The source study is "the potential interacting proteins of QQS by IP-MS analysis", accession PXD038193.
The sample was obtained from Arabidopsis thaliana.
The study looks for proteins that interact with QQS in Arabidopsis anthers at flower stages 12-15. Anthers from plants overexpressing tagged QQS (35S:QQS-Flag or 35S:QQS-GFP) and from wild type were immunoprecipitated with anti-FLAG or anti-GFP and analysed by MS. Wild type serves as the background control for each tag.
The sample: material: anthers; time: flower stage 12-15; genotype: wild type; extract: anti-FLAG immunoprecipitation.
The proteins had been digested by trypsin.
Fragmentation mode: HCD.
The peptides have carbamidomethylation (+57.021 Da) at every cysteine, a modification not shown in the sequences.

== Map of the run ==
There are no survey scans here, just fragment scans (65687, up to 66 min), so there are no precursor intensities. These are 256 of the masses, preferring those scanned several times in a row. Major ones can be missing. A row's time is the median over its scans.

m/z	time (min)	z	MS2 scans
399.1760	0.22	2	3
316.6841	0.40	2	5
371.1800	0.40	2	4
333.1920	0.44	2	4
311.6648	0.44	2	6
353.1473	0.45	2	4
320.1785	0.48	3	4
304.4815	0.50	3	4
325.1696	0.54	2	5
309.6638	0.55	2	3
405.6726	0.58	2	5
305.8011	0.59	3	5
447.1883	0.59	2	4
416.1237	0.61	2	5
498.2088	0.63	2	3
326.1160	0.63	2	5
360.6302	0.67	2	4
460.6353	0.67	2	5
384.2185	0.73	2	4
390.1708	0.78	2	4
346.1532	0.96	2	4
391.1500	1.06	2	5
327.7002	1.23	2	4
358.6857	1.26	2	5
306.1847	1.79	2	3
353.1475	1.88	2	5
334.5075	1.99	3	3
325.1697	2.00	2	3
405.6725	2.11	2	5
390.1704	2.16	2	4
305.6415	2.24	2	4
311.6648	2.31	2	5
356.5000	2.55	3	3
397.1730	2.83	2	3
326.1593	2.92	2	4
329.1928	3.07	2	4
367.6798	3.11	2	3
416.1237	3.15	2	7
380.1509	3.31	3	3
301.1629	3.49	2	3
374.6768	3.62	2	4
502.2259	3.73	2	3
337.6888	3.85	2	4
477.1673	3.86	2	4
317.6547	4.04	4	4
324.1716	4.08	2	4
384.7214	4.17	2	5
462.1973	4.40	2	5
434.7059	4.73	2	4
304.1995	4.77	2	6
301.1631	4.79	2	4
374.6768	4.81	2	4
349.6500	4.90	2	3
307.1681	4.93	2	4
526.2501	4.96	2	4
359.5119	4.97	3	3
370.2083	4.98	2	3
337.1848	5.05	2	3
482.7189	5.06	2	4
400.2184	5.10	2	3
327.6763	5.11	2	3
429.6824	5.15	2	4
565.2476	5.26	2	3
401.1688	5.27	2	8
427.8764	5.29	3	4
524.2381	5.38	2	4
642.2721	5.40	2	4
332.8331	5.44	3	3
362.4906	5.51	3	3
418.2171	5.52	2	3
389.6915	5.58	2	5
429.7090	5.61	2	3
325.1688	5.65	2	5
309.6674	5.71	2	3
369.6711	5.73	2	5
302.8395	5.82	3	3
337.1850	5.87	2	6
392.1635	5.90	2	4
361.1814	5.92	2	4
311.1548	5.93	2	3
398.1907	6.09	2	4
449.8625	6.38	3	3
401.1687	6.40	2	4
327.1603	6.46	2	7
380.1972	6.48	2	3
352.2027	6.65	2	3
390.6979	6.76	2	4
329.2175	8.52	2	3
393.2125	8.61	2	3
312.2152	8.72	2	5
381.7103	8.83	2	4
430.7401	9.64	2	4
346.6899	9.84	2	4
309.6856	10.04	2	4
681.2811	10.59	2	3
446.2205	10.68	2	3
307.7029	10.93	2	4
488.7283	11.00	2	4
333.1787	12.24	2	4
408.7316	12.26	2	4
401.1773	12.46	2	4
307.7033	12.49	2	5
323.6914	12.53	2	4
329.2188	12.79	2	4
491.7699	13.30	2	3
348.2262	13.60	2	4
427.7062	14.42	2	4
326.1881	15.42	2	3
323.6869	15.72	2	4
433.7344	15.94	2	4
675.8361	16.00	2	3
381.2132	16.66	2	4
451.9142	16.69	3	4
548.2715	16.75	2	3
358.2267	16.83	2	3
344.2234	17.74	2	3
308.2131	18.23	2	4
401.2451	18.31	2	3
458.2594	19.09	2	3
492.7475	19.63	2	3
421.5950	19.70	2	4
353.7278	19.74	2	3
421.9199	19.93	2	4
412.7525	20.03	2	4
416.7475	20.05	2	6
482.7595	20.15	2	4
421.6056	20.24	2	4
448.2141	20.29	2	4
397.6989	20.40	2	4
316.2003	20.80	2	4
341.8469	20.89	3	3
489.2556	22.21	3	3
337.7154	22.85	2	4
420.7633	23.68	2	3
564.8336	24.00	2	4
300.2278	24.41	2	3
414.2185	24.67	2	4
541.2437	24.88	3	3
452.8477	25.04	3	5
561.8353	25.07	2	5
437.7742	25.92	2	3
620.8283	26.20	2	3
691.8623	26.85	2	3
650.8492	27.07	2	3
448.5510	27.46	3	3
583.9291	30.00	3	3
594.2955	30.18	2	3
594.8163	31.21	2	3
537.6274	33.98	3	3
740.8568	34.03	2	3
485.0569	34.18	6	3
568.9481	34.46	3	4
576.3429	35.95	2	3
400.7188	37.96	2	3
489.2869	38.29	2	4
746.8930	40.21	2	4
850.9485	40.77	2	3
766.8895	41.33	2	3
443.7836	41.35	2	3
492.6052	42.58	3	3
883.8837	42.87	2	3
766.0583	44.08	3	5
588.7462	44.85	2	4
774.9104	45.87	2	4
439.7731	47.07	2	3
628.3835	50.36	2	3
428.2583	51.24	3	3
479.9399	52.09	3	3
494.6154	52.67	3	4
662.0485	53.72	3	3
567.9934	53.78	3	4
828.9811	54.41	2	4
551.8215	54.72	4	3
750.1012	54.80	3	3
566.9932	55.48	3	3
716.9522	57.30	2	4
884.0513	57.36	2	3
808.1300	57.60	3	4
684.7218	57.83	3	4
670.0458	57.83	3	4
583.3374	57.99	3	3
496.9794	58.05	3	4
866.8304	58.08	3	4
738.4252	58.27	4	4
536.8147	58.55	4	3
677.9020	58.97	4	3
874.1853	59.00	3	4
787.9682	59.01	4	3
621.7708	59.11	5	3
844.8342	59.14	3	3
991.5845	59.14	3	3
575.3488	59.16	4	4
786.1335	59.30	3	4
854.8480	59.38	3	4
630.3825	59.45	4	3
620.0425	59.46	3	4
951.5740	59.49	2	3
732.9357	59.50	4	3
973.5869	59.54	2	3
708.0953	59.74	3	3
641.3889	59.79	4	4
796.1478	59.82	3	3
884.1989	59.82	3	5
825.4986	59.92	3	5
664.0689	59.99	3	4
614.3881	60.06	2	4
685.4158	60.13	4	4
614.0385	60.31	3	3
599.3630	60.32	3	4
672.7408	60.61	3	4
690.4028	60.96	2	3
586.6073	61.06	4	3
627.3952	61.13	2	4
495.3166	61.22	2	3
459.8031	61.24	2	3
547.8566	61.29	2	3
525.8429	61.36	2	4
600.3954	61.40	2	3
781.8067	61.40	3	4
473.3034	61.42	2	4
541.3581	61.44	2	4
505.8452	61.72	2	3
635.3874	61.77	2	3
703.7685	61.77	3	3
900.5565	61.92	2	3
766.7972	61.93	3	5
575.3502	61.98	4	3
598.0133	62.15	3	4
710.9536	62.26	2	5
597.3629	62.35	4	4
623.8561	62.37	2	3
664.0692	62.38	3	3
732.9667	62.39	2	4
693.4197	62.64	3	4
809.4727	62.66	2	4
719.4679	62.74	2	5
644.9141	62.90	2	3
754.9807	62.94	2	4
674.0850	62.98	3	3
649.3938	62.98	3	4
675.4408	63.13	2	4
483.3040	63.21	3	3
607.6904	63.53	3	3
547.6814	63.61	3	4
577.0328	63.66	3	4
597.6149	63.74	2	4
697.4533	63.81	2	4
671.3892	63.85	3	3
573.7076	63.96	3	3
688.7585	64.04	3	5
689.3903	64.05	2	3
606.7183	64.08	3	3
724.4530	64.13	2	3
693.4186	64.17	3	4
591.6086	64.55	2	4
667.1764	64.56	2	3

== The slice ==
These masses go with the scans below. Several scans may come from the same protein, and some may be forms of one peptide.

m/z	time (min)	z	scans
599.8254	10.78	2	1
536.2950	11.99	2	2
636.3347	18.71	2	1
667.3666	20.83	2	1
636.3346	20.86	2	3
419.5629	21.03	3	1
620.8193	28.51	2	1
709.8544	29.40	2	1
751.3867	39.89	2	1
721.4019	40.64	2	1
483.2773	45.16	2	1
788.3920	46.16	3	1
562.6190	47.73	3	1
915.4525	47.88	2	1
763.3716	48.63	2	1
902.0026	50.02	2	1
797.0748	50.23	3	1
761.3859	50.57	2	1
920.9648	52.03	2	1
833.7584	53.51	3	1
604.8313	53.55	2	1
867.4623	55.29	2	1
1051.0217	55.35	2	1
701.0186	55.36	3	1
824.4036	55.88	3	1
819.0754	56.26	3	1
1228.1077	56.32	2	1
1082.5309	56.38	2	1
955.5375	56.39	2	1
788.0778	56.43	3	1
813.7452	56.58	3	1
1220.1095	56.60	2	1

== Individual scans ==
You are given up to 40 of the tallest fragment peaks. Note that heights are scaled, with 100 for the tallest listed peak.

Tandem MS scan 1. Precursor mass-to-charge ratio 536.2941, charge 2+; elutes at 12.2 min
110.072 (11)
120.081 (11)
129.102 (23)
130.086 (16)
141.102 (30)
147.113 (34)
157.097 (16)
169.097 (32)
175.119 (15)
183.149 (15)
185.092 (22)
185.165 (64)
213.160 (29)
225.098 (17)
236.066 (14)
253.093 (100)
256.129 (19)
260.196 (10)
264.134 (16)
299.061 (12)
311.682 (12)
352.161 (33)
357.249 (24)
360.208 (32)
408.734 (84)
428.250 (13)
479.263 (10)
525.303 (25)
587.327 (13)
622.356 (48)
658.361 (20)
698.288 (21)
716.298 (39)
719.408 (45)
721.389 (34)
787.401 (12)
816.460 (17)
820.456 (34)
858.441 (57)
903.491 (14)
Marked peaks:
147.113 y(1) +K
428.250 y(4) +PPS
525.303 y(5) +P
622.356 y(6) +P
311.682 y(6)++
719.408 y(7) +P
360.208 y(7)++
816.460 y(8) +P
408.734 y(8)++
903.491 y(9) +S
169.097 b(2) +AP
256.129 b(3) +S
129.102 y(1)-H2O
130.086 y(1)-NH3
141.102 a(2)
Candidate sequences:
1. APSPPPPPPSK, probability 0.99
From: Dihydrolipoyllysine-residue succinyltransferase component of 2-oxoglutarate dehydrogenase complex 1, mitochondrial (At5g55070, Q9FLQ4)
Probable co-eluting peptide: DHVYSNPIK (2+, m/z 536.77): b(2) 253.093, y(2) 260.196, b(3) 352.161, y(3) 357.249, b(6) 716.298, y(6) 721.389, y(7) 820.456

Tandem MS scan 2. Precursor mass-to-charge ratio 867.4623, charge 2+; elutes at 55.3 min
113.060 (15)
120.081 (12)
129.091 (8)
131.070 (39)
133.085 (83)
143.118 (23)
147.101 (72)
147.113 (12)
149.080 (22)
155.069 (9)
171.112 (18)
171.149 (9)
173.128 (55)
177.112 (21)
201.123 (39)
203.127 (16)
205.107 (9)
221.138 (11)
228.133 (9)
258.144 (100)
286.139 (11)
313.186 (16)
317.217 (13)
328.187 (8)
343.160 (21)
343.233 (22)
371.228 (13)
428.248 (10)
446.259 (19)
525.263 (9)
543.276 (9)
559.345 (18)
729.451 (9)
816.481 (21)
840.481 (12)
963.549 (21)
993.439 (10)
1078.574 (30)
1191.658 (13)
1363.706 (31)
Marked peaks:
147.113 y(1) +K
317.217 y(3) +AV
446.259 y(4) +E
559.345 y(5) +I
729.451 y(7) +AV
816.481 y(8) +S
963.549 y(9) +F
1078.574 y(10) +D
1191.658 y(11) +L
1363.706 y(13) +GD
201.123 b(2) +SL
258.144 b(3) +G
371.228 b(4) +L
428.248 b(5) +G
543.276 b(6) +D
525.263 b(6)-H2O
173.128 a(2)
343.233 a(4)
143.118 int. LG-CO
171.112 int. LG
228.133 int. GLG
286.139 int. LGD
343.160 int. GLGD
120.081 Imm-F
Candidate sequences:
1. SLGLGDLDFSAVIEAVK, probability 0.90
From: Glyoxylate/succinic semialdehyde reductase 1 (GLYR1, Q9LSV0)

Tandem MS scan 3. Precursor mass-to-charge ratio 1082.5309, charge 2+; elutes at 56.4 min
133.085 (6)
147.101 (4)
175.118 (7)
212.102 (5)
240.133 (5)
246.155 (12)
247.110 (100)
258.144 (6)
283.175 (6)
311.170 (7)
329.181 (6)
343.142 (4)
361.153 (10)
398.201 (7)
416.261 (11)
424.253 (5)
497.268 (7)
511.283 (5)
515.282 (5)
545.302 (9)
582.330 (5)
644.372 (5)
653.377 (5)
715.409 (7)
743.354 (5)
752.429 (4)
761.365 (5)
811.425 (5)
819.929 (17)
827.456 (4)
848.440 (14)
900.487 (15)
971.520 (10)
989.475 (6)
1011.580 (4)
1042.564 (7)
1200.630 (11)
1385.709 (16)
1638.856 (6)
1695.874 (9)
Marked peaks:
247.110 y(2) +PM
361.153 y(3) +N
258.144 b(3) +SGL
761.365 b(8)
989.475 b(10) +LD
343.142 y(3)-H2O
240.133 b(3)-H2O
743.354 b(8)-H2O
Candidate sequences:
1. SGLSSDTLLDILDLGAMTNPM, probability 0.90
From: Glyoxylate/succinic semialdehyde reductase 1 (GLYR1, Q9LSV0)

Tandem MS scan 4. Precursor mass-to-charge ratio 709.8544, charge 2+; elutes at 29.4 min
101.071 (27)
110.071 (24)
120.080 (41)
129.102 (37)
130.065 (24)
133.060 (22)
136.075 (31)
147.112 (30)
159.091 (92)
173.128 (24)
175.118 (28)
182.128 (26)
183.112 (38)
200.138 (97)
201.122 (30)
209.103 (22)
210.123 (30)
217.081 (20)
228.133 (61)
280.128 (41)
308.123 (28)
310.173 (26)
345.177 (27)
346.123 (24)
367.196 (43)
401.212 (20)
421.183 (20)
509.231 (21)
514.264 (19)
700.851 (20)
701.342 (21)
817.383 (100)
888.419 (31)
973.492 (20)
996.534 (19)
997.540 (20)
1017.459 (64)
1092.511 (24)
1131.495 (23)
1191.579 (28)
Marked peaks:
147.112 y(1) +K
421.183 y(3) +CN
817.383 y(7)
888.419 y(8) +A
1092.511 y(10) +GF
1191.579 y(11) +V
228.133 b(2) +QV
129.102 y(1)-H2O
210.123 b(2)-H2O
310.173 b(3)-NH3
367.196 b(4)-NH3
514.264 b(5)-NH3
101.071 a(1)
200.138 a(2)
700.851 prec-H2O++
701.342 prec-NH3++
120.080 Imm-F
Candidate sequences:
1. QVVGFAPGIECNK, probability 0.90
From: Ribonuclease 3 (RNS3, P42815)

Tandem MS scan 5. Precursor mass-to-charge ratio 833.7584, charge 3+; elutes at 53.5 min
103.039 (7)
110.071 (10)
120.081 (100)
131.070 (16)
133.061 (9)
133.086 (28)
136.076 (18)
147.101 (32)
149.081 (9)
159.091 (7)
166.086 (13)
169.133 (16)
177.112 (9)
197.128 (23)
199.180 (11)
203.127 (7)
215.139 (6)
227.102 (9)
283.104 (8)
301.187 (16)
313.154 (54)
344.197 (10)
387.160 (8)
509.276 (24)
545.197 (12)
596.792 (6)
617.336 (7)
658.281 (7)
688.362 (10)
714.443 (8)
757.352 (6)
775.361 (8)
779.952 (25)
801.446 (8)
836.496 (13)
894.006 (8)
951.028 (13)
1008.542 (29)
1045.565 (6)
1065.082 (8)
Marked peaks:
301.187 y(3) +PGK
617.336 y(6) +TTN
688.362 y(7) +A
801.446 y(8) +L
110.071 Imm-H
136.076 Imm-Y
159.091 Imm-W
Candidate sequences:
1. YHWSTPGSVAELQEILATTNPGK, probability 0.60
From: Aldehyde oxidase 4 (AAO4, Q7G191), if the peptide is right

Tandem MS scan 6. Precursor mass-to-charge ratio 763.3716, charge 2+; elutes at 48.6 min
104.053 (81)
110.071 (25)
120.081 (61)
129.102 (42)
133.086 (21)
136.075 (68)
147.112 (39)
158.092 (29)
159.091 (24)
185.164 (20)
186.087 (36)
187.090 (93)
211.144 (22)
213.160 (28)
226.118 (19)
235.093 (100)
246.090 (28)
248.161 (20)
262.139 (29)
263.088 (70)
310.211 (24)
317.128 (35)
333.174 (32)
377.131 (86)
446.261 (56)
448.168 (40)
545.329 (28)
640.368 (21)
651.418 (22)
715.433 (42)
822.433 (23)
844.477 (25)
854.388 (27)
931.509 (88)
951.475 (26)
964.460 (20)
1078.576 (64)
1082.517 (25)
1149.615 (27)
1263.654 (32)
Marked peaks:
147.112 y(1) +K
262.139 y(2) +D
333.174 y(3) +A
446.261 y(4) +L
545.329 y(5) +V
715.433 y(7) +GL
844.477 y(8) +E
931.509 y(9) +S
1078.576 y(10) +F
1149.615 y(11) +A
1263.654 y(12) +N
263.088 b(2) +MM
377.131 b(3) +N
448.168 b(4) +A
129.102 y(1)-H2O
235.093 a(2)
158.092 int. NA-CO
185.164 int. LV-CO
186.087 int. NA
213.160 int. LV
246.090 int. MN
317.128 int. MNA
104.053 Imm-M
120.081 Imm-F
Candidate sequences:
1. MMNAFSEGLVLADK, probability 0.99
From: Glyoxylate/succinic semialdehyde reductase 1 (GLYR1, Q9LSV0)

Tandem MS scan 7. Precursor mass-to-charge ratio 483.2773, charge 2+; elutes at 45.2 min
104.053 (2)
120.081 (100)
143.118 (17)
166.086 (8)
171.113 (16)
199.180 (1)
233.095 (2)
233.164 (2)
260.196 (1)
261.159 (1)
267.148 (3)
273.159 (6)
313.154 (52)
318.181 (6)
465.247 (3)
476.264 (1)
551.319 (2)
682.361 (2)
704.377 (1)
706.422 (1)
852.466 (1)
Marked peaks:
260.196 y(2) +IK
551.319 y(5) +SGF
682.361 y(6) +M
852.466 y(8) +GL
171.113 b(2) +LG
143.118 a(2)
233.164 int. FI-CO
261.159 int. FI
318.181 int. GFI
104.053 Imm-M
120.081 Imm-F
Candidate sequences:
1. LGLMSGFIK, probability 0.99
From: Dihydrolipoyllysine-residue succinyltransferase component of 2-oxoglutarate dehydrogenase complex 1, mitochondrial (At5g55070, Q9FLQ4) (or a close relative)

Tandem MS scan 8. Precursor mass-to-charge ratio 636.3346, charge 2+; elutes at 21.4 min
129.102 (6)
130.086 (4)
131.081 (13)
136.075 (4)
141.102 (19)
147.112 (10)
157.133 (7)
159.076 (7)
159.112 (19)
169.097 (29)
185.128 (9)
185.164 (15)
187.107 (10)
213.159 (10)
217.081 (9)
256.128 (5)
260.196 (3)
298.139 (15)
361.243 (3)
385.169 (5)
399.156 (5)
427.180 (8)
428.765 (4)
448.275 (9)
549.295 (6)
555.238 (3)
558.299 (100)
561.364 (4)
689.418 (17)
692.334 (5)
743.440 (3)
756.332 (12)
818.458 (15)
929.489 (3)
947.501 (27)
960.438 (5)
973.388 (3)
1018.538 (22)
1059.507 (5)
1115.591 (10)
Marked peaks:
147.112 y(1) +K
960.438 y(9)
1059.507 y(10) +V
213.159 b(2) +LV
129.102 y(1)-H2O
130.086 y(1)-NH3
185.164 a(2)
136.075 Imm-Y
Candidate sequences:
1. LVVGNTGTGYYK, probability 0.90
From: Aldehyde oxidase 4 (AAO4, Q7G191) (or a close relative)

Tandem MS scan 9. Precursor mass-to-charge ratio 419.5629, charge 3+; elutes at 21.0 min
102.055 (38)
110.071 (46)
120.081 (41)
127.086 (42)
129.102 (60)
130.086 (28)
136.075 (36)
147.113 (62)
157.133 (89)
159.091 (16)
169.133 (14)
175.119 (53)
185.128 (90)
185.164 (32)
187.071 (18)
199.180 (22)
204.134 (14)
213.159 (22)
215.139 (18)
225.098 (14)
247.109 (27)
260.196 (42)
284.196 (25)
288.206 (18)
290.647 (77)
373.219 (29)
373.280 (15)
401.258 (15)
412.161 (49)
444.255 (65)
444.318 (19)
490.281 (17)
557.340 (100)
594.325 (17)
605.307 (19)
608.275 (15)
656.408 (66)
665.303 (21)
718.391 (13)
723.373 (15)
Marked peaks:
147.113 y(1) +K
260.196 y(2) +I
373.280 y(3) +I
444.318 y(4) +A
129.102 y(1)-H2O
130.086 y(1)-NH3
412.161 b(3)-H2O
608.275 b(5)-H2O
665.303 b(6)-H2O
102.055 a(1)
110.071 Imm-H
136.075 Imm-Y
Candidate sequences:
1. EYHPVGEAIIK with an M+1 precursor, probability 0.90
From: Aldehyde oxidase 4 (AAO4, Q7G191)

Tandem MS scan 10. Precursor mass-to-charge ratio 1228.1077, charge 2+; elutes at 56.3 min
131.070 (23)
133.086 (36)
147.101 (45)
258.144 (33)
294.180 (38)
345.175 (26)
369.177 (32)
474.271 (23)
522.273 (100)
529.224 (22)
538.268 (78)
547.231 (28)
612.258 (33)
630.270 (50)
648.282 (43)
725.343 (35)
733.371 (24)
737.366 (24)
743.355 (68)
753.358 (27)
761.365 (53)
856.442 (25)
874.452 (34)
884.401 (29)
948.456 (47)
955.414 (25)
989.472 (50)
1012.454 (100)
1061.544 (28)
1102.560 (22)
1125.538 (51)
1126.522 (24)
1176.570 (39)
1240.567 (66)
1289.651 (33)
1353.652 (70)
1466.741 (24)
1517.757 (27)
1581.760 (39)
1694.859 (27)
Compared with scan 3, the neutral mass is about 291.15 Da heavier. Shared peaks include scan 3's b(3), b(8) and b(10).
Marked peaks:
294.180 y(2) +FK
522.273 y(4) +PM
737.366 y(6) +TN
884.401 y(7) +M[Oxidation]
1012.454 y(9) +GA
1125.538 y(10) +L
1240.567 y(11) +D
1353.652 y(12) +L
1466.741 y(13) +I
1581.760 y(14) +D
1694.859 y(15) +L
258.144 b(3) +SGL
345.175 b(4) +S
547.231 b(6) +SD
648.282 b(7) +T
761.365 b(8) +L
874.452 b(9) +L
989.472 b(10) +D
1102.560 b(11) +I
948.456 y(9)-CH4SO
1061.544 y(10)-CH4SO
1176.570 y(11)-CH4SO
1289.651 y(12)-CH4SO
1517.757 y(14)-CH4SO
529.224 b(6)-H2O
630.270 b(7)-H2O
743.355 b(8)-H2O
856.442 b(9)-H2O
733.371 a(8)
Candidate sequences:
1. SGLSSDTLLDILDLGAM[Oxidation]TNPMFK, probability 0.60
2. SGLSSDTLLDILDLGAMTNPM[Oxidation]FK, probability 0.40
Positional isomers that this scan does not fully resolve.
From: Glyoxylate/succinic semialdehyde reductase 1 (GLYR1, Q9LSV0)

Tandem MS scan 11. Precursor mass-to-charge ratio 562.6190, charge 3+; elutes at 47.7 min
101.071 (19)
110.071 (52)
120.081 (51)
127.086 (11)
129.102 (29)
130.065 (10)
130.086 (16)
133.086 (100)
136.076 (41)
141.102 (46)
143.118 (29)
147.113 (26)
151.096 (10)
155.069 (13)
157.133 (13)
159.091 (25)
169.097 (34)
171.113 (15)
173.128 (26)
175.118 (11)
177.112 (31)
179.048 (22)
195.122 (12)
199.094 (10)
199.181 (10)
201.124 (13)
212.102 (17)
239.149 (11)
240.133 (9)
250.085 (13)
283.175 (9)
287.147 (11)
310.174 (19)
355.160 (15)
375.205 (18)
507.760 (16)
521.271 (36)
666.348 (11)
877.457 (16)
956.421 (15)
Marked peaks:
147.113 y(1) +K
310.174 y(2) +Y
521.271 y(4) +PN
877.457 y(7) +GLW
507.760 y(8)++ +H
666.348 y(11)++ +FGI
169.097 b(2) +PA
240.133 b(3) +A
355.160 b(4) +D
129.102 y(1)-H2O
130.086 y(1)-NH3
141.102 a(2)
143.118 int. GI-CO
171.113 int. GI
212.102 int. PN
110.071 Imm-H
120.081 Imm-F
136.076 Imm-Y
159.091 Imm-W
Candidate sequences:
1. PAADFGIHGLWPNYK, probability 0.99
From: Ribonuclease 3 (RNS3, P42815) (or a close relative)

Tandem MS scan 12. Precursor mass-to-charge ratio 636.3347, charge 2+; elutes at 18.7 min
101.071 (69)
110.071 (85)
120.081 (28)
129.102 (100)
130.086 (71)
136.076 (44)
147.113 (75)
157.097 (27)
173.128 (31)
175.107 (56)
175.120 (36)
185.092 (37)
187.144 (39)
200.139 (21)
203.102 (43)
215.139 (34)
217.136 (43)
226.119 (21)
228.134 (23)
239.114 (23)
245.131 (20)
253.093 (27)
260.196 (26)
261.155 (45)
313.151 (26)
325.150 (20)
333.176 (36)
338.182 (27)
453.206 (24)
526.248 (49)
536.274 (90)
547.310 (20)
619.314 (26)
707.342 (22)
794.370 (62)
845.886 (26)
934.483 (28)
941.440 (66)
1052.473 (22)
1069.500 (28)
Marked peaks:
147.113 y(1) +K
261.155 y(2) +N
934.483 y(9)
536.274 y(10)++ +H
338.182 b(3) +SLH
453.206 b(4) +D
129.102 y(1)-H2O
130.086 y(1)-NH3
173.128 a(2)
110.071 Imm-H
Candidate sequences:
1. SLHDLSSSIANK, probability 0.85
From: 3'(2'),5'-bisphosphate nucleotidase 1 (SAL1, Q42546)

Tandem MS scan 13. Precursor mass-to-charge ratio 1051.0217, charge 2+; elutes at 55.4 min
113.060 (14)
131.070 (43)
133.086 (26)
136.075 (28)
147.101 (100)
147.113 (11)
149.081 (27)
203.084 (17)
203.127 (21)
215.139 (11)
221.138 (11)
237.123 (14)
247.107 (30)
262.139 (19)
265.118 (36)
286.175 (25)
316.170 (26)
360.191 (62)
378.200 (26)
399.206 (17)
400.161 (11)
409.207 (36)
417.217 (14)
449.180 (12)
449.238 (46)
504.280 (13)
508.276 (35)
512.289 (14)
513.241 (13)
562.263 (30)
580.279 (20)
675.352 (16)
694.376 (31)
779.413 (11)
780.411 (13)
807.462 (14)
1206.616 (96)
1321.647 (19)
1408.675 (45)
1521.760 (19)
Marked peaks:
147.113 y(1) +K
262.139 y(2) +D
409.207 y(3) +F
508.276 y(4) +V
694.376 y(6) +SV
807.462 y(7) +L
1206.616 y(11)
1321.647 y(12) +D
1408.675 y(13) +S
1521.760 y(14) +L
265.118 b(2) +YT
378.200 b(3) +I
449.238 b(4) +A
580.279 b(5) +M
247.107 b(2)-H2O
360.191 b(3)-H2O
562.263 b(5)-H2O
675.352 b(6)-H2O
237.123 a(2)
203.084 int. AM
215.139 int. TI
286.175 int. TIA
316.170 int. IAM
400.161 int. PCAA
417.217 int. TIAM
136.075 Imm-Y
Candidate sequences:
1. YTIAMLSDPCAALSVVFDK, probability 0.99
From: Glyoxylate/succinic semialdehyde reductase 1 (GLYR1, Q9LSV0)

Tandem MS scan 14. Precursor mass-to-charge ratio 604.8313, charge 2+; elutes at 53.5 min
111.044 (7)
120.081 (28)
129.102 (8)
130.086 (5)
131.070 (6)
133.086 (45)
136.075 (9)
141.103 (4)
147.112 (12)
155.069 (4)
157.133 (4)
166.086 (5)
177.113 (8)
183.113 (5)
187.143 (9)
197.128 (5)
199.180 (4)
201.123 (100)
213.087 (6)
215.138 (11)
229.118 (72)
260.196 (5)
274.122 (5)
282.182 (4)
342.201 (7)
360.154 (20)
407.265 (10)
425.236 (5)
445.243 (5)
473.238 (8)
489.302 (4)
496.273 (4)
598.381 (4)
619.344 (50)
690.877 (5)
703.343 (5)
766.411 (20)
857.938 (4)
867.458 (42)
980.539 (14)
Marked peaks:
147.112 y(1) +K
260.196 y(2) +L
407.265 y(3) +F
619.344 y(5) +PD
766.411 y(6) +F
867.458 y(7) +T
980.539 y(8) +I
229.118 b(2) +DL
342.201 b(3) +I
129.102 y(1)-H2O
130.086 y(1)-NH3
425.236 b(4)-H2O
201.123 a(2)
187.143 int. IT-CO
197.128 int. IT-H2O
213.087 int. PD
215.138 int. IT
360.154 int. FPD
473.238 int. PDFL
120.081 Imm-F
Candidate sequences:
1. DLITFPDFLK, probability 0.99
From: Aldehyde oxidase 4 (AAO4, Q7G191)

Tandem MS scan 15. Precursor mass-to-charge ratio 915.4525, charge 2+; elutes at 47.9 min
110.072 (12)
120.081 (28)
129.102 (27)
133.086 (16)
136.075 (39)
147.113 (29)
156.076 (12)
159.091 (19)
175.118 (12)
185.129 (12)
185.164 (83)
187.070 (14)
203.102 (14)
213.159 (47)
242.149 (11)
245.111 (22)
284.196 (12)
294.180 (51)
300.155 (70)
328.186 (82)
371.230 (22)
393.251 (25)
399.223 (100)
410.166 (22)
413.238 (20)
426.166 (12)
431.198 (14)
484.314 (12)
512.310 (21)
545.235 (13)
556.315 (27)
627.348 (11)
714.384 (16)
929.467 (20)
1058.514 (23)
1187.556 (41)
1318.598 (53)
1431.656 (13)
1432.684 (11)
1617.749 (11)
Marked peaks:
147.113 y(1) +K
294.180 y(2) +F
393.251 y(3) +V
556.315 y(4) +Y
627.348 y(5) +A
714.384 y(6) +S
929.467 y(8) +NT
1058.514 y(9) +E
1187.556 y(10) +E
1318.598 y(11) +M
1617.749 y(14) +DAL
213.159 b(2) +VI
328.186 b(3) +D
399.223 b(4) +A
512.310 b(5) +L
129.102 y(1)-H2O
185.164 a(2)
371.230 a(4)
484.314 a(5)
185.129 int. AL
187.070 int. DA
300.155 int. IDA
413.238 int. IDAL
431.198 int. DALM
120.081 Imm-F
136.075 Imm-Y
Candidate sequences:
1. VIDALMEENTSAYVFK, probability 0.99
From: Aldehyde oxidase 4 (AAO4, Q7G191)

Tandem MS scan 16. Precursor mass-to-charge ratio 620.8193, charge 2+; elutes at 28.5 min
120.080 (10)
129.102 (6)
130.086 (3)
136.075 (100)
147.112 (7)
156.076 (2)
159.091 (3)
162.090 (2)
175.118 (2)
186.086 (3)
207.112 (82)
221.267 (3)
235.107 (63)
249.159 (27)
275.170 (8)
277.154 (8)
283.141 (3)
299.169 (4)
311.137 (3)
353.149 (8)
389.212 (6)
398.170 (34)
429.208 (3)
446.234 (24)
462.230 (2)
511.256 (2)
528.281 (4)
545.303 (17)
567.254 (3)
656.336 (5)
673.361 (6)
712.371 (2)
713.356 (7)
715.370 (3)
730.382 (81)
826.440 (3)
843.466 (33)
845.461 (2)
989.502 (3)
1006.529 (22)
Marked peaks:
147.112 y(1) +K
275.170 y(3) +GA
389.212 y(4) +N
446.234 y(5) +G
545.303 y(6) +V
673.361 y(7) +Q
730.382 y(8) +G
843.466 y(9) +L
1006.529 y(10) +Y
235.107 b(2) +SF
398.170 b(3) +Y
511.256 b(4) +L
129.102 y(1)-H2O
130.086 y(1)-NH3
429.208 y(5)-NH3
528.281 y(6)-NH3
656.336 y(7)-NH3
713.356 y(8)-NH3
826.440 y(9)-NH3
989.502 y(10)-NH3
207.112 a(2)
186.086 int. GQ
249.159 int. YL-CO
277.154 int. YL
283.141 int. FY-CO
299.169 int. LGQ
311.137 int. FY
462.230 int. YLGQ
120.080 Imm-F
136.075 Imm-Y
Candidate sequences:
1. SFYLGQVGNGAK, probability 0.99
From: Glyoxylate/succinic semialdehyde reductase 1 (GLYR1, Q9LSV0)

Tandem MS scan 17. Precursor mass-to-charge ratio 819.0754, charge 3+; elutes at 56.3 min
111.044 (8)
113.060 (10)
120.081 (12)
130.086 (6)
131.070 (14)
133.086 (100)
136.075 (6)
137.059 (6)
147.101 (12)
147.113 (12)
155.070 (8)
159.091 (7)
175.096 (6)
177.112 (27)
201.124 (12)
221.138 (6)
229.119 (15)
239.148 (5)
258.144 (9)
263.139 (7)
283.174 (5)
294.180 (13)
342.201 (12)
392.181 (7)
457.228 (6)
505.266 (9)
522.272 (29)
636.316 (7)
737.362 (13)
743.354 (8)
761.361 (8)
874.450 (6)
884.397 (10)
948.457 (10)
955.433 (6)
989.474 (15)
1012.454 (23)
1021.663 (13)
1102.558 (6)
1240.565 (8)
Against scan 3, this peptide measures about 291.16 Da heavier. Recurring here: that scan's b(3), b(8) and b(10).
Marked peaks:
147.113 y(1) +K
294.180 y(2) +F
522.272 y(4) +PM
636.316 y(5) +N
737.362 y(6) +T
884.397 y(7) +M[Oxidation]
955.433 y(8) +A
1012.454 y(9) +G
1240.565 y(11) +DL
258.144 b(3) +SGL
761.361 b(8)
874.450 b(9) +L
989.474 b(10) +D
1102.558 b(11) +I
130.086 y(1)-NH3
948.457 y(9)-CH4SO
743.354 b(8)-H2O
342.201 int. LLD
457.228 int. DILD
120.081 Imm-F
Candidate sequences:
1. SGLSSDTLLDILDLGAM[Oxidation]TNPMFK, probability 0.99
From: Glyoxylate/succinic semialdehyde reductase 1 (GLYR1, Q9LSV0)

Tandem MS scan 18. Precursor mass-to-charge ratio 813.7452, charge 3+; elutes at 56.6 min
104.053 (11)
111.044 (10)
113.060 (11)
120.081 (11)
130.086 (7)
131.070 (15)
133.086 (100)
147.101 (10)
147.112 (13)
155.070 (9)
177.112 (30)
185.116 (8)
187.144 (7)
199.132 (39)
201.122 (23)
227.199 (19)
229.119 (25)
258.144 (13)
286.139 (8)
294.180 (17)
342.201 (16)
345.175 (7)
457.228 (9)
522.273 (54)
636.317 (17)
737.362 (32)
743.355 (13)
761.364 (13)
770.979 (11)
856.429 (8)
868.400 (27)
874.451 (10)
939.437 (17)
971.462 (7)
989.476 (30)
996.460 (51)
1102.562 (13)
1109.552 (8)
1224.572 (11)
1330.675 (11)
Against scan 17, this peptide measures about 15.99 Da lighter. Shared peaks include that scan's b(9), b(10), b(11), y(1), y(2), y(4), y(5) and y(6). Moved by the same mass: that scan's y(7) to 868.400, y(8) to 939.437, y(9) to 996.460, y(11) to 1224.572.
Marked peaks:
147.112 y(1) +K
294.180 y(2) +F
522.273 y(4) +PM
636.317 y(5) +N
737.362 y(6) +T
868.400 y(7) +M
939.437 y(8) +A
996.460 y(9) +G
1109.552 y(10) +L
1224.572 y(11) +D
258.144 b(3) +SGL
345.175 b(4) +S
761.364 b(8)
874.451 b(9) +L
989.476 b(10) +D
1102.562 b(11) +I
1330.675 b(13) +LD
130.086 y(1)-NH3
743.355 b(8)-H2O
856.429 b(9)-H2O
971.462 b(10)-H2O
201.122 int. LS
229.119 int. LD
286.139 int. DLG
342.201 int. LLD
457.228 int. DILD
104.053 Imm-M
120.081 Imm-F
Candidate sequences:
1. SGLSSDTLLDILDLGAMTNPMFK, probability 0.99
From: Glyoxylate/succinic semialdehyde reductase 1 (GLYR1, Q9LSV0)

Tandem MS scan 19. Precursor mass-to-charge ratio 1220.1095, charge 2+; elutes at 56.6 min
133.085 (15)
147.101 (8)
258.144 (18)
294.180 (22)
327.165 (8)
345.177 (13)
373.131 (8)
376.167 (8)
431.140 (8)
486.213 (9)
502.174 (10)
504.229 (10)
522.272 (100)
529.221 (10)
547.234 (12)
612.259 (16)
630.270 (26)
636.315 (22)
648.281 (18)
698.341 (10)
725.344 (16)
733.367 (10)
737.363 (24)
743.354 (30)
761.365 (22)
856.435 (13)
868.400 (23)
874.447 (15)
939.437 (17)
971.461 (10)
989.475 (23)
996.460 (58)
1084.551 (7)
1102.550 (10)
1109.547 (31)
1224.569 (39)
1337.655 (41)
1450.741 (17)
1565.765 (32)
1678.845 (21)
The same neutral mass as scan 18, in a different charge state and at about the same time. Recurring here: that scan's y(4), y(5), y(6), y(7), y(8), y(9), y(10) and y(11).
Marked peaks:
294.180 y(2) +FK
522.272 y(4) +PM
636.315 y(5) +N
737.363 y(6) +T
868.400 y(7) +M
939.437 y(8) +A
996.460 y(9) +G
1109.547 y(10) +L
1224.569 y(11) +D
1337.655 y(12) +L
1450.741 y(13) +I
1565.765 y(14) +D
1678.845 y(15) +L
258.144 b(3) +SGL
345.177 b(4) +S
547.234 b(6) +SD
648.281 b(7) +T
761.365 b(8) +L
874.447 b(9) +L
989.475 b(10) +D
1102.550 b(11) +I
327.165 b(4)-H2O
529.221 b(6)-H2O
630.270 b(7)-H2O
743.354 b(8)-H2O
856.435 b(9)-H2O
971.461 b(10)-H2O
1084.551 b(11)-H2O
733.367 a(8)
376.167 int. PMF
Candidate sequences:
1. SGLSSDTLLDILDLGAMTNPMFK, probability 0.99
From: Glyoxylate/succinic semialdehyde reductase 1 (GLYR1, Q9LSV0)

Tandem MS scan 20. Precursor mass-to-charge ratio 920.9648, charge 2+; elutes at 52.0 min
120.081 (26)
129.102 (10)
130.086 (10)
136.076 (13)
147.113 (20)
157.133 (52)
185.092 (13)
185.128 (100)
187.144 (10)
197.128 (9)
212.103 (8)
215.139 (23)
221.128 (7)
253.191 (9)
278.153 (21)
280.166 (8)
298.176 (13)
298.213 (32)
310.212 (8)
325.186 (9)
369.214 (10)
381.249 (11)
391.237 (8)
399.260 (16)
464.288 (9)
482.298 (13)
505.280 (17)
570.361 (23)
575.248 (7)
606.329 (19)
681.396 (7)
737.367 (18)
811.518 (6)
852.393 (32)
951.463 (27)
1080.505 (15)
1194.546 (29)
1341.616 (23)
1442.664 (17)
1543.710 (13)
Marked peaks:
147.113 y(1) +K
278.153 y(2) +M
391.237 y(3) +L
505.280 y(4) +N
606.329 y(5) +T
737.367 y(6) +M
852.393 y(7) +D
951.463 y(8) +V
1080.505 y(9) +E
1194.546 y(10) +N
1341.616 y(11) +F
1442.664 y(12) +T
1543.710 y(13) +T
185.128 b(2) +AL
298.213 b(3) +L
399.260 b(4) +T
129.102 y(1)-H2O
130.086 y(1)-NH3
381.249 b(4)-H2O
482.298 b(5)-H2O
157.133 a(2)
187.144 int. LT-CO
197.128 int. LT-H2O
215.139 int. LT
120.081 Imm-F
Candidate sequences:
1. ALLTTFNEVDMTNLMK, probability 0.99
From: Dihydrolipoyllysine-residue succinyltransferase component of 2-oxoglutarate dehydrogenase complex 1, mitochondrial (At5g55070, Q9FLQ4) (or a close relative)

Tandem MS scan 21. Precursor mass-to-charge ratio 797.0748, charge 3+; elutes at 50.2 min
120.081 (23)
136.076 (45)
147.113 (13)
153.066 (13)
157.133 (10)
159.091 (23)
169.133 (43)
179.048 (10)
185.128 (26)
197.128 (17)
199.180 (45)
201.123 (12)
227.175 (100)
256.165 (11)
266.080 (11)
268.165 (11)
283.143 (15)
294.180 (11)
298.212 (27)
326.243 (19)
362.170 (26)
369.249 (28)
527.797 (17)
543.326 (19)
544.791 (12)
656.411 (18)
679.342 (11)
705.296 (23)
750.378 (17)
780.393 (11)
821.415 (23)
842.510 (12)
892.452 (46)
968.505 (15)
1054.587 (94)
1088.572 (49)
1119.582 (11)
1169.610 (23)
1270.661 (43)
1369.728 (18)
Marked peaks:
147.113 y(1) +K
294.180 y(2) +F
679.342 y(6)
750.378 y(7) +A
821.415 y(8) +A
892.452 y(9) +A
1088.572 y(11) +PV
544.791 y(11)++
185.128 b(2) +LA
298.212 b(3) +L
369.249 b(4) +A
968.505 b(10)
157.133 a(2)
256.165 int. ALA
268.165 int. PVA
120.081 Imm-F
Candidate sequences:
1. LALALGDENAVSM[Oxidation]PVAAAANEAFK, probability 0.90
From: Glyoxylate/succinic semialdehyde reductase 1 (GLYR1, Q9LSV0)

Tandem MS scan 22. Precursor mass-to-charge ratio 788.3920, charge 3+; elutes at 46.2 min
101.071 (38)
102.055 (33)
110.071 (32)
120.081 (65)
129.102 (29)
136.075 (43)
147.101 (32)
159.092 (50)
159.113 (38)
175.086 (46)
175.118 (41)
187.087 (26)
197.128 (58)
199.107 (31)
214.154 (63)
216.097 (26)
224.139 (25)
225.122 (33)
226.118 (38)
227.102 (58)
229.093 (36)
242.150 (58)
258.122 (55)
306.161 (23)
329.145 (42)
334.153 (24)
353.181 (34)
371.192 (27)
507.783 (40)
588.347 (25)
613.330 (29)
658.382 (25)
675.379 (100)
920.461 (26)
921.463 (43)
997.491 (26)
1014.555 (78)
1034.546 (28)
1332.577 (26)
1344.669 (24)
Marked peaks:
175.118 y(1) +R
588.347 y(5)
675.379 y(6) +S
1014.555 y(9) +PEI
507.783 y(9)++
1344.669 y(12) +DTN
242.150 b(2) +QL
371.192 b(3) +E
224.139 b(2)-H2O
225.122 b(2)-NH3
353.181 b(3)-H2O
1332.577 b(11)-NH3
101.071 a(1)
214.154 a(2)
199.107 int. EP-CO
216.097 int. TN
227.102 int. EP
102.055 Imm-E
110.071 Imm-H
159.092 Imm-W
Candidate sequences:
1. QLEPDWHIDTNPEISTQLAR, probability 0.90
From: Peroxisome biogenesis protein 22 (PEX22, Q9LSX7)

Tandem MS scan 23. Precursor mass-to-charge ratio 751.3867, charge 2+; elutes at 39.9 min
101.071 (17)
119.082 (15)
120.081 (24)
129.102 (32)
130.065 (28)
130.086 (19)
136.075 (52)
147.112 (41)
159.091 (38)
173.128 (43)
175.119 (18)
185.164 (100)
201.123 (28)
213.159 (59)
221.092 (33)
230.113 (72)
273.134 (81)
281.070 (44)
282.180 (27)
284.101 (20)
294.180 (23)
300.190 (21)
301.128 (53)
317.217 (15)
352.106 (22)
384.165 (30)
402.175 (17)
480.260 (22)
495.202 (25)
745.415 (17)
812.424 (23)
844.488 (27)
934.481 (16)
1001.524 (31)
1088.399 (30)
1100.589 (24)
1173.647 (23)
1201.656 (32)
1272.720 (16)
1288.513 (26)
Marked peaks:
147.112 y(1) +K
317.217 y(3) +GI
1001.524 y(9)
1100.589 y(10) +V
301.128 b(2) +NW
402.175 b(3) +T
129.102 y(1)-H2O
130.086 y(1)-NH3
300.190 y(3)-NH3
284.101 b(2)-NH3
384.165 b(3)-H2O
273.134 a(2)
101.071 Imm-Q
159.091 Imm-W
Candidate sequences:
1. NWTVENAEQLGIK, probability 0.45
2. NWTVENAEQLGLK, probability 0.45
The I/L forms fit the peaks equally well.
From: acylphosphatase (At5g03370, A0A654FXY8)

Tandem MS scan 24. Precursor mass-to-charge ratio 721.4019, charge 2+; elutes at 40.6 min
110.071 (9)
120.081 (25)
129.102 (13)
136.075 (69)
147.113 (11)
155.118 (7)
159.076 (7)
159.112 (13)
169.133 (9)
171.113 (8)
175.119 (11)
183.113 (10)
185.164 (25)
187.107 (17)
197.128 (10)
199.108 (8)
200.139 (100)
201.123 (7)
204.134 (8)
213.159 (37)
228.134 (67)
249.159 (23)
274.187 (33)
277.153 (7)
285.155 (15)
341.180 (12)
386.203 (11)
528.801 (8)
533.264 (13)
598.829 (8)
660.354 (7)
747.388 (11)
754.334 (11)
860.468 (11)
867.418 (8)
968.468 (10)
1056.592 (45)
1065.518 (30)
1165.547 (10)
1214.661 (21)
Marked peaks:
147.113 y(1) +K
660.354 y(6)
747.388 y(7) +S
860.468 y(8) +L
1056.592 y(10) +PV
528.801 y(10)++
1214.661 y(12) +GT
228.134 b(2) +NI
285.155 b(3) +G
386.203 b(4) +T
129.102 y(1)-H2O
598.829 y(12)-H2O++
200.139 a(2)
159.076 int. GT
159.112 int. SV-CO
169.133 int. PV-CO
171.113 int. IG
183.113 int. LS-H2O
185.164 int. VL-CO
187.107 int. SV
197.128 int. PV
199.108 int. TP
201.123 int. LS
213.159 int. VL
Candidate sequences:
1. NIGTPVLSVEDAVK, probability 0.99
From: Aldehyde oxidase 4 (AAO4, Q7G191)

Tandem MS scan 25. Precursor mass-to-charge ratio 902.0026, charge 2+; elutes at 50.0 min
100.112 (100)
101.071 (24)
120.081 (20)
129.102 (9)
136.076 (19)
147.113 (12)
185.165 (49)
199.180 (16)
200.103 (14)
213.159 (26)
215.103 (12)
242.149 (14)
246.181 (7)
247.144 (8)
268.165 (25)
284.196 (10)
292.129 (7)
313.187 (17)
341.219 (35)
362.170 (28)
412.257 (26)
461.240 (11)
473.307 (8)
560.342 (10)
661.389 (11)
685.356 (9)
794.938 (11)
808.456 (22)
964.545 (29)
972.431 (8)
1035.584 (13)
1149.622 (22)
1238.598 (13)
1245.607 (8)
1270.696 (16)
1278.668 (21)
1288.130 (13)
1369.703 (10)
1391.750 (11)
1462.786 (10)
Marked peaks:
147.113 y(1) +K
246.181 y(2) +V
473.307 y(5) +GGL
560.342 y(6) +S
661.389 y(7) +T
808.456 y(8) +F
964.545 y(10) +GV
1035.584 y(11) +A
1149.622 y(12) +N
1278.668 y(13) +E
1391.750 y(14) +L
1462.786 y(15) +A
213.159 b(2) +VL
341.219 b(3) +Q
412.257 b(4) +A
129.102 y(1)-H2O
1369.703 b(14)-H2O
185.165 a(2)
200.103 int. QA
242.149 int. LQ
247.144 int. VF
313.187 int. LQA
101.071 Imm-Q
120.081 Imm-F
Candidate sequences:
1. VLQALENAGVFTSGGLVK, probability 0.99
From: Peroxisome biogenesis protein 22 (PEX22, Q9LSX7)

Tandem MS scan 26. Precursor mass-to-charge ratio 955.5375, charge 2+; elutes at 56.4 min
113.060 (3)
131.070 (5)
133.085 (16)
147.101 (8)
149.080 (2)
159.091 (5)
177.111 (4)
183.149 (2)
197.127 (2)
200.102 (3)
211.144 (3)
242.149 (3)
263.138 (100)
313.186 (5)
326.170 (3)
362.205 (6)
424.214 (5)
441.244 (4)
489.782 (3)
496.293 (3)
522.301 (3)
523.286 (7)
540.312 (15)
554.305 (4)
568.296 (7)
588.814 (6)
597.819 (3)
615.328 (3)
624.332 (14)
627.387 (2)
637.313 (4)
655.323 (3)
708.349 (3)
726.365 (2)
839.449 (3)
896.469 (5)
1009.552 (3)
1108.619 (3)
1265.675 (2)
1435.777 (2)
Marked peaks:
263.138 y(2) +PF
362.205 y(3) +V
200.102 b(2) +QA
313.186 b(3) +L
441.244 b(4) +Q
540.312 b(5) +V
1265.675 b(12)
1435.777 b(14) +LG
424.214 b(4)-NH3
522.301 b(5)-H2O
523.286 b(5)-NH3
183.149 int. PL-CO
197.127 int. VP
211.144 int. PL
242.149 int. LQ
326.170 int. PLD
568.296 int. PLDLE
655.323 int. PLDLES
Candidate sequences:
1. QALQVPLDLESALGLVPF, probability 0.90
From: Tocopherol cyclase, chloroplastic (VTE1, Q94FY7)

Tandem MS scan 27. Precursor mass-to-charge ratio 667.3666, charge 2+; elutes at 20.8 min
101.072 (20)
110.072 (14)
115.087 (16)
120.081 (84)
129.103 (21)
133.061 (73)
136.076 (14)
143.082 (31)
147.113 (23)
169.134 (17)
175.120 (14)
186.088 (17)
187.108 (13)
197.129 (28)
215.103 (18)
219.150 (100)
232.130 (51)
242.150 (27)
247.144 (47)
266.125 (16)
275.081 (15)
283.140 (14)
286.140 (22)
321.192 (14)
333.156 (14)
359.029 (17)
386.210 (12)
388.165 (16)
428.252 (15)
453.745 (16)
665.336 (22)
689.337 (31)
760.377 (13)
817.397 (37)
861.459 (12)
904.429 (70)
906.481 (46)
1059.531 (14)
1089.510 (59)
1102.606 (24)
Marked peaks:
133.061 y(1) +N
232.130 y(2) +V
428.252 y(4) +PV
143.082 b(2) +AA
242.150 b(3) +V
906.481 b(9)
453.745 b(9)++
1102.606 b(11) +PV
215.103 y(2)-NH3
115.087 a(2)
101.072 Imm-Q
110.072 Imm-H
Candidate sequences:
1. AAVSALQHQPVVN, probability 0.70
From: Dihydrolipoyllysine-residue succinyltransferase component of 2-oxoglutarate dehydrogenase complex 1, mitochondrial (At5g55070, Q9FLQ4) (or a close relative), if the peptide is right

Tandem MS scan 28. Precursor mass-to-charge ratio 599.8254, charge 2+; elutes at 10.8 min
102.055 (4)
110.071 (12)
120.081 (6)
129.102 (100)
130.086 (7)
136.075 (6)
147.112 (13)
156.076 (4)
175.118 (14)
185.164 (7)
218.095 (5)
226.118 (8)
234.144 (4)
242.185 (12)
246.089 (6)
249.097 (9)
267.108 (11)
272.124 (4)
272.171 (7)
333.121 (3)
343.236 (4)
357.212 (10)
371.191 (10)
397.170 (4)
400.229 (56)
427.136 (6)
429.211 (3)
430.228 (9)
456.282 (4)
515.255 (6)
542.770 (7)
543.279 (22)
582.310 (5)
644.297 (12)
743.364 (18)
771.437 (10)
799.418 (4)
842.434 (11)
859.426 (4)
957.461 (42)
Marked peaks:
175.118 y(1) +R
400.229 y(3) +PQ
515.255 y(4) +D
644.297 y(5) +E
743.364 y(6) +V
842.434 y(7) +V
957.461 y(8) +D
543.279 y(9)++ +K
242.185 b(2) +IK
357.212 b(3) +D
456.282 b(4) +V
799.418 b(7) +VED
226.118 int. PQ
102.055 Imm-E
Candidate sequences:
1. IKDVVEDPQR, probability 0.99
From: Dihydrolipoyllysine-residue succinyltransferase component of 2-oxoglutarate dehydrogenase complex 1, mitochondrial (At5g55070, Q9FLQ4)

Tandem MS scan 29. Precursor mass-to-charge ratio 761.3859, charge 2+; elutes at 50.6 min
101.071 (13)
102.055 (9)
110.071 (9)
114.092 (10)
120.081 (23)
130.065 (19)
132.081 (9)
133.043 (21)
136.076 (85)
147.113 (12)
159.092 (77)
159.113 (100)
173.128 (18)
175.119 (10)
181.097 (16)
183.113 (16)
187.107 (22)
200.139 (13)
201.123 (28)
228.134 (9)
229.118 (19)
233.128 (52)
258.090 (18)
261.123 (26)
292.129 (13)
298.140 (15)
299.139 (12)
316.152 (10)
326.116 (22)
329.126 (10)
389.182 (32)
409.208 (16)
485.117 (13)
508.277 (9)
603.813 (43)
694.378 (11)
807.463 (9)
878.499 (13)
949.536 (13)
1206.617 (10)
Relative to scan 13, the neutral mass is about 579.27 Da lighter. Shared peaks include scan 13's y(1), y(3), y(4), y(6), y(7) and y(11).
Marked peaks:
147.113 y(1) +K
409.208 y(3) +FD
508.277 y(4) +V
694.378 y(6) +SV
807.463 y(7) +L
878.499 y(8) +A
949.536 y(9) +A
1206.617 y(11) +PC
603.813 y(11)++
201.123 b(2) +LS
316.152 b(3) +D
183.113 b(2)-H2O
298.140 b(3)-H2O
173.128 a(2)
329.126 int. PCA
120.081 Imm-F
133.043 Imm-C(cam)
Candidate sequences:
1. LSDPCAALSVVFDK, probability 0.99
From: Glyoxylate/succinic semialdehyde reductase 1 (GLYR1, Q9LSV0)

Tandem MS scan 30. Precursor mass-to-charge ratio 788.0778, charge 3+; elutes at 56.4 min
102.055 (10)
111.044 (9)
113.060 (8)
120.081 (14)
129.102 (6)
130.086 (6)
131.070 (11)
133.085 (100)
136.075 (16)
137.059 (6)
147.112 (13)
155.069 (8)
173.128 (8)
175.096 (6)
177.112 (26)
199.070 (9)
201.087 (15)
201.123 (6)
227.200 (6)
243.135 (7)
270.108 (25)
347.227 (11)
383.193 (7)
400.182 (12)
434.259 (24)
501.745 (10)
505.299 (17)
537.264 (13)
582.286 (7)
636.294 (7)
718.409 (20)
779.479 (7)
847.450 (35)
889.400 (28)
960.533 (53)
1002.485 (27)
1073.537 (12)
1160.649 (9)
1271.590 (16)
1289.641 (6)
Marked peaks:
147.112 y(1) +K
347.227 y(3) +SL
434.259 y(4) +S
505.299 y(5) +A
718.409 y(7) +NV
847.450 y(8) +E
960.533 y(9) +I
1160.649 y(11) +SI
582.286 b(6)
889.400 b(9) +GSY
1002.485 b(10) +I
129.102 y(1)-H2O
130.086 y(1)-NH3
1271.590 b(13)-H2O
173.128 int. SI-CO
201.087 int. AE
201.123 int. SI
243.135 int. IE
383.193 int. PGEV
102.055 Imm-E
136.075 Imm-Y
Candidate sequences:
1. APGEVQGSYIAESIIENVASSLK, probability 0.99
From: Aldehyde oxidase 4 (AAO4, Q7G191)

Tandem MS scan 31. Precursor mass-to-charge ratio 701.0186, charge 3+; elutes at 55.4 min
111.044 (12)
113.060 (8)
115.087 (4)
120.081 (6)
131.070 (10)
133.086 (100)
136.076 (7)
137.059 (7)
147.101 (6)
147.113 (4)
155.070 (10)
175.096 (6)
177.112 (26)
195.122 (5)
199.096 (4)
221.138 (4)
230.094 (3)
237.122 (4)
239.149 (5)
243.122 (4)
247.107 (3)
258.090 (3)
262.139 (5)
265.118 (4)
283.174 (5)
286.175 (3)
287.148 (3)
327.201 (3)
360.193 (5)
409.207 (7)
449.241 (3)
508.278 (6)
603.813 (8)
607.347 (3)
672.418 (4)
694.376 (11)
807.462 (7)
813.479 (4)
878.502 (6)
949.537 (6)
Same neutral mass as scan 13, in a different charge state and at about the same time. Recurring here: scan 13's b(2), b(4), y(1), y(2), y(3), y(4), y(6) and y(7).
Marked peaks:
147.113 y(1) +K
262.139 y(2) +D
409.207 y(3) +F
508.278 y(4) +V
607.347 y(5) +V
694.376 y(6) +S
807.462 y(7) +L
878.502 y(8) +A
949.537 y(9) +A
603.813 y(11)++ +PC
265.118 b(2) +YT
449.241 b(4) +IA
247.107 b(2)-H2O
360.193 b(3)-H2O
237.122 a(2)
286.175 int. TIA
120.081 Imm-F
136.076 Imm-Y
Candidate sequences:
1. YTIAMLSDPCAALSVVFDK, probability 0.99
From: Glyoxylate/succinic semialdehyde reductase 1 (GLYR1, Q9LSV0)

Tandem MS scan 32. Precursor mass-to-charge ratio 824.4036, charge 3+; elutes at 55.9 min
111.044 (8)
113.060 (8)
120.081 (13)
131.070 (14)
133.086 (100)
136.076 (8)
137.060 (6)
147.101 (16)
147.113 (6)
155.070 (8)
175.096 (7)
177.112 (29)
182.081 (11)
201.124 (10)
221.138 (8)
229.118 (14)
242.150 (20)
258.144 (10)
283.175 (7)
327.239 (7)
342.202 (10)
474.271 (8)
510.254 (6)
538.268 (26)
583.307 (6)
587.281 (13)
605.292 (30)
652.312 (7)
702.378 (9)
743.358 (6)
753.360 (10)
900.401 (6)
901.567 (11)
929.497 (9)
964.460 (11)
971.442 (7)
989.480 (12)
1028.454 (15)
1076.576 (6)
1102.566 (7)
Against scan 17, this peptide measures about 15.98 Da heavier. Recurring here: that scan's b(3), b(10), b(11) and y(1). Moved by the same mass: that scan's y(4) to 538.268, y(5) to 652.312, y(6) to 753.360, y(7) to 900.401, y(9) to 1028.454.
Marked peaks:
147.113 y(1) +K
538.268 y(4) +PM[Oxidation]F
652.312 y(5) +N
753.360 y(6) +T
900.401 y(7) +M[Oxidation]
971.442 y(8) +A
1028.454 y(9) +G
258.144 b(3) +SGL
989.480 b(10)
1102.566 b(11) +I
474.271 y(4)-CH4SO
964.460 y(9)-CH4SO
743.358 b(8)-H2O
242.150 int. LGA
342.202 int. LLD
120.081 Imm-F
Candidate sequences:
1. SGLSSDTLLDILDLGAM[Oxidation]TNPM[Oxidation]FK, probability 0.90
From: Glyoxylate/succinic semialdehyde reductase 1 (GLYR1, Q9LSV0)

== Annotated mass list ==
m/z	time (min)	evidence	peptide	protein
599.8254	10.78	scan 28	IKDVVEDPQR	At5g55070
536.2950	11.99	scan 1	APSPPPPPPSK	At5g55070
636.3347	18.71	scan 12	SLHDLSSSIANK	SAL1
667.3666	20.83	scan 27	AAVSALQHQPVVN (uncertain)	At5g55070 (or a close relative), if the peptide is right
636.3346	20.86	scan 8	LVVGNTGTGYYK	AAO4 (or a close relative)
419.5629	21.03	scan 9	EYHPVGEAIIK with an M+1 precursor	AAO4
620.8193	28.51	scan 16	SFYLGQVGNGAK	GLYR1
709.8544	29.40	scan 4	QVVGFAPGIECNK	RNS3
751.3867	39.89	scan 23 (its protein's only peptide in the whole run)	NWTVENAEQLGIK (I or L uncertain)	acylphosphatase (A0A654FXY8) (rests on one peptide)
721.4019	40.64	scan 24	NIGTPVLSVEDAVK	AAO4
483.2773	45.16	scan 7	LGLMSGFIK	At5g55070 (or a close relative)
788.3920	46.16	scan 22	QLEPDWHIDTNPEISTQLAR	PEX22
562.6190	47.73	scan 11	PAADFGIHGLWPNYK	RNS3 (or a close relative)
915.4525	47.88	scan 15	VIDALMEENTSAYVFK	AAO4
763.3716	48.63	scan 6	MMNAFSEGLVLADK	GLYR1
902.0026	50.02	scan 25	VLQALENAGVFTSGGLVK	PEX22
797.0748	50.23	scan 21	LALALGDENAVSM[Oxidation]PVAAAANEAFK	GLYR1
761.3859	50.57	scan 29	LSDPCAALSVVFDK	GLYR1
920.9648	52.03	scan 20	ALLTTFNEVDMTNLMK	At5g55070 (or a close relative)
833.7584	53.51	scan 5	YHWSTPGSVAELQEILATTNPGK (uncertain)	AAO4, if the peptide is right
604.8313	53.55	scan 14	DLITFPDFLK	AAO4
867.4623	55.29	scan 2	SLGLGDLDFSAVIEAVK	GLYR1
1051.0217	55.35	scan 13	YTIAMLSDPCAALSVVFDK	GLYR1
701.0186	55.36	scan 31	YTIAMLSDPCAALSVVFDK	GLYR1
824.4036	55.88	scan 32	SGLSSDTLLDILDLGAM[Oxidation]TNPM[Oxidation]FK	GLYR1
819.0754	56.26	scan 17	SGLSSDTLLDILDLGAM[Oxidation]TNPMFK	GLYR1
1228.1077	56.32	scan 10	SGLSSDTLLDILDLGAM[Oxidation]TNPMFK (site uncertain)	GLYR1
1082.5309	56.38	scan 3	SGLSSDTLLDILDLGAMTNPM	GLYR1
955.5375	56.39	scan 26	QALQVPLDLESALGLVPF	VTE1
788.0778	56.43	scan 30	APGEVQGSYIAESIIENVASSLK	AAO4
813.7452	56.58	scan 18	SGLSSDTLLDILDLGAMTNPMFK	GLYR1
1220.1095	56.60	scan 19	SGLSSDTLLDILDLGAMTNPMFK	GLYR1

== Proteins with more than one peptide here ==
- Scans 1, 7, 20 and 28: 4 peptides of Dihydrolipoyllysine-residue succinyltransferase component of 2-oxoglutarate dehydrogenase complex 1, mitochondrial (At5g55070, Q9FLQ4). These scans cover residues 211-221, 259-274, 291-299 and 450-459 of its 464 residues. 2 of the peptides could also come from a close relative. Scan 27 may belong here too.
- Scans 2, 3, 6, 10, 13, 16, 17, 18, 19, 21, 29, 31 and 32: 8 peptides of Glyoxylate/succinic semialdehyde reductase 1 (GLYR1, Q9LSV0). These scans cover residues 59-77, 157-168, 180-216, 242-265 and 269-285 of its 289 residues.
- Scans 4 and 11: 2 peptides of Ribonuclease 3 (RNS3, P42815). These scans cover residues 50-64 and 168-180 of its 222 residues. 1 of the peptides could also come from a close relative.
- Scans 8, 9, 14, 15, 24 and 30: 6 peptides of Aldehyde oxidase 4 (AAO4, Q7G191). These scans cover residues 206-215, 259-270, 308-323, 563-573, 691-704 and 916-938 of its 1337 residues. 1 of the peptides could also come from a close relative. Scan 5 may belong here too.
- Scans 22 and 25: 2 peptides of Peroxisome biogenesis protein 22 (PEX22, Q9LSX7). These scans cover residues 196-213 and 231-250 of its 283 residues.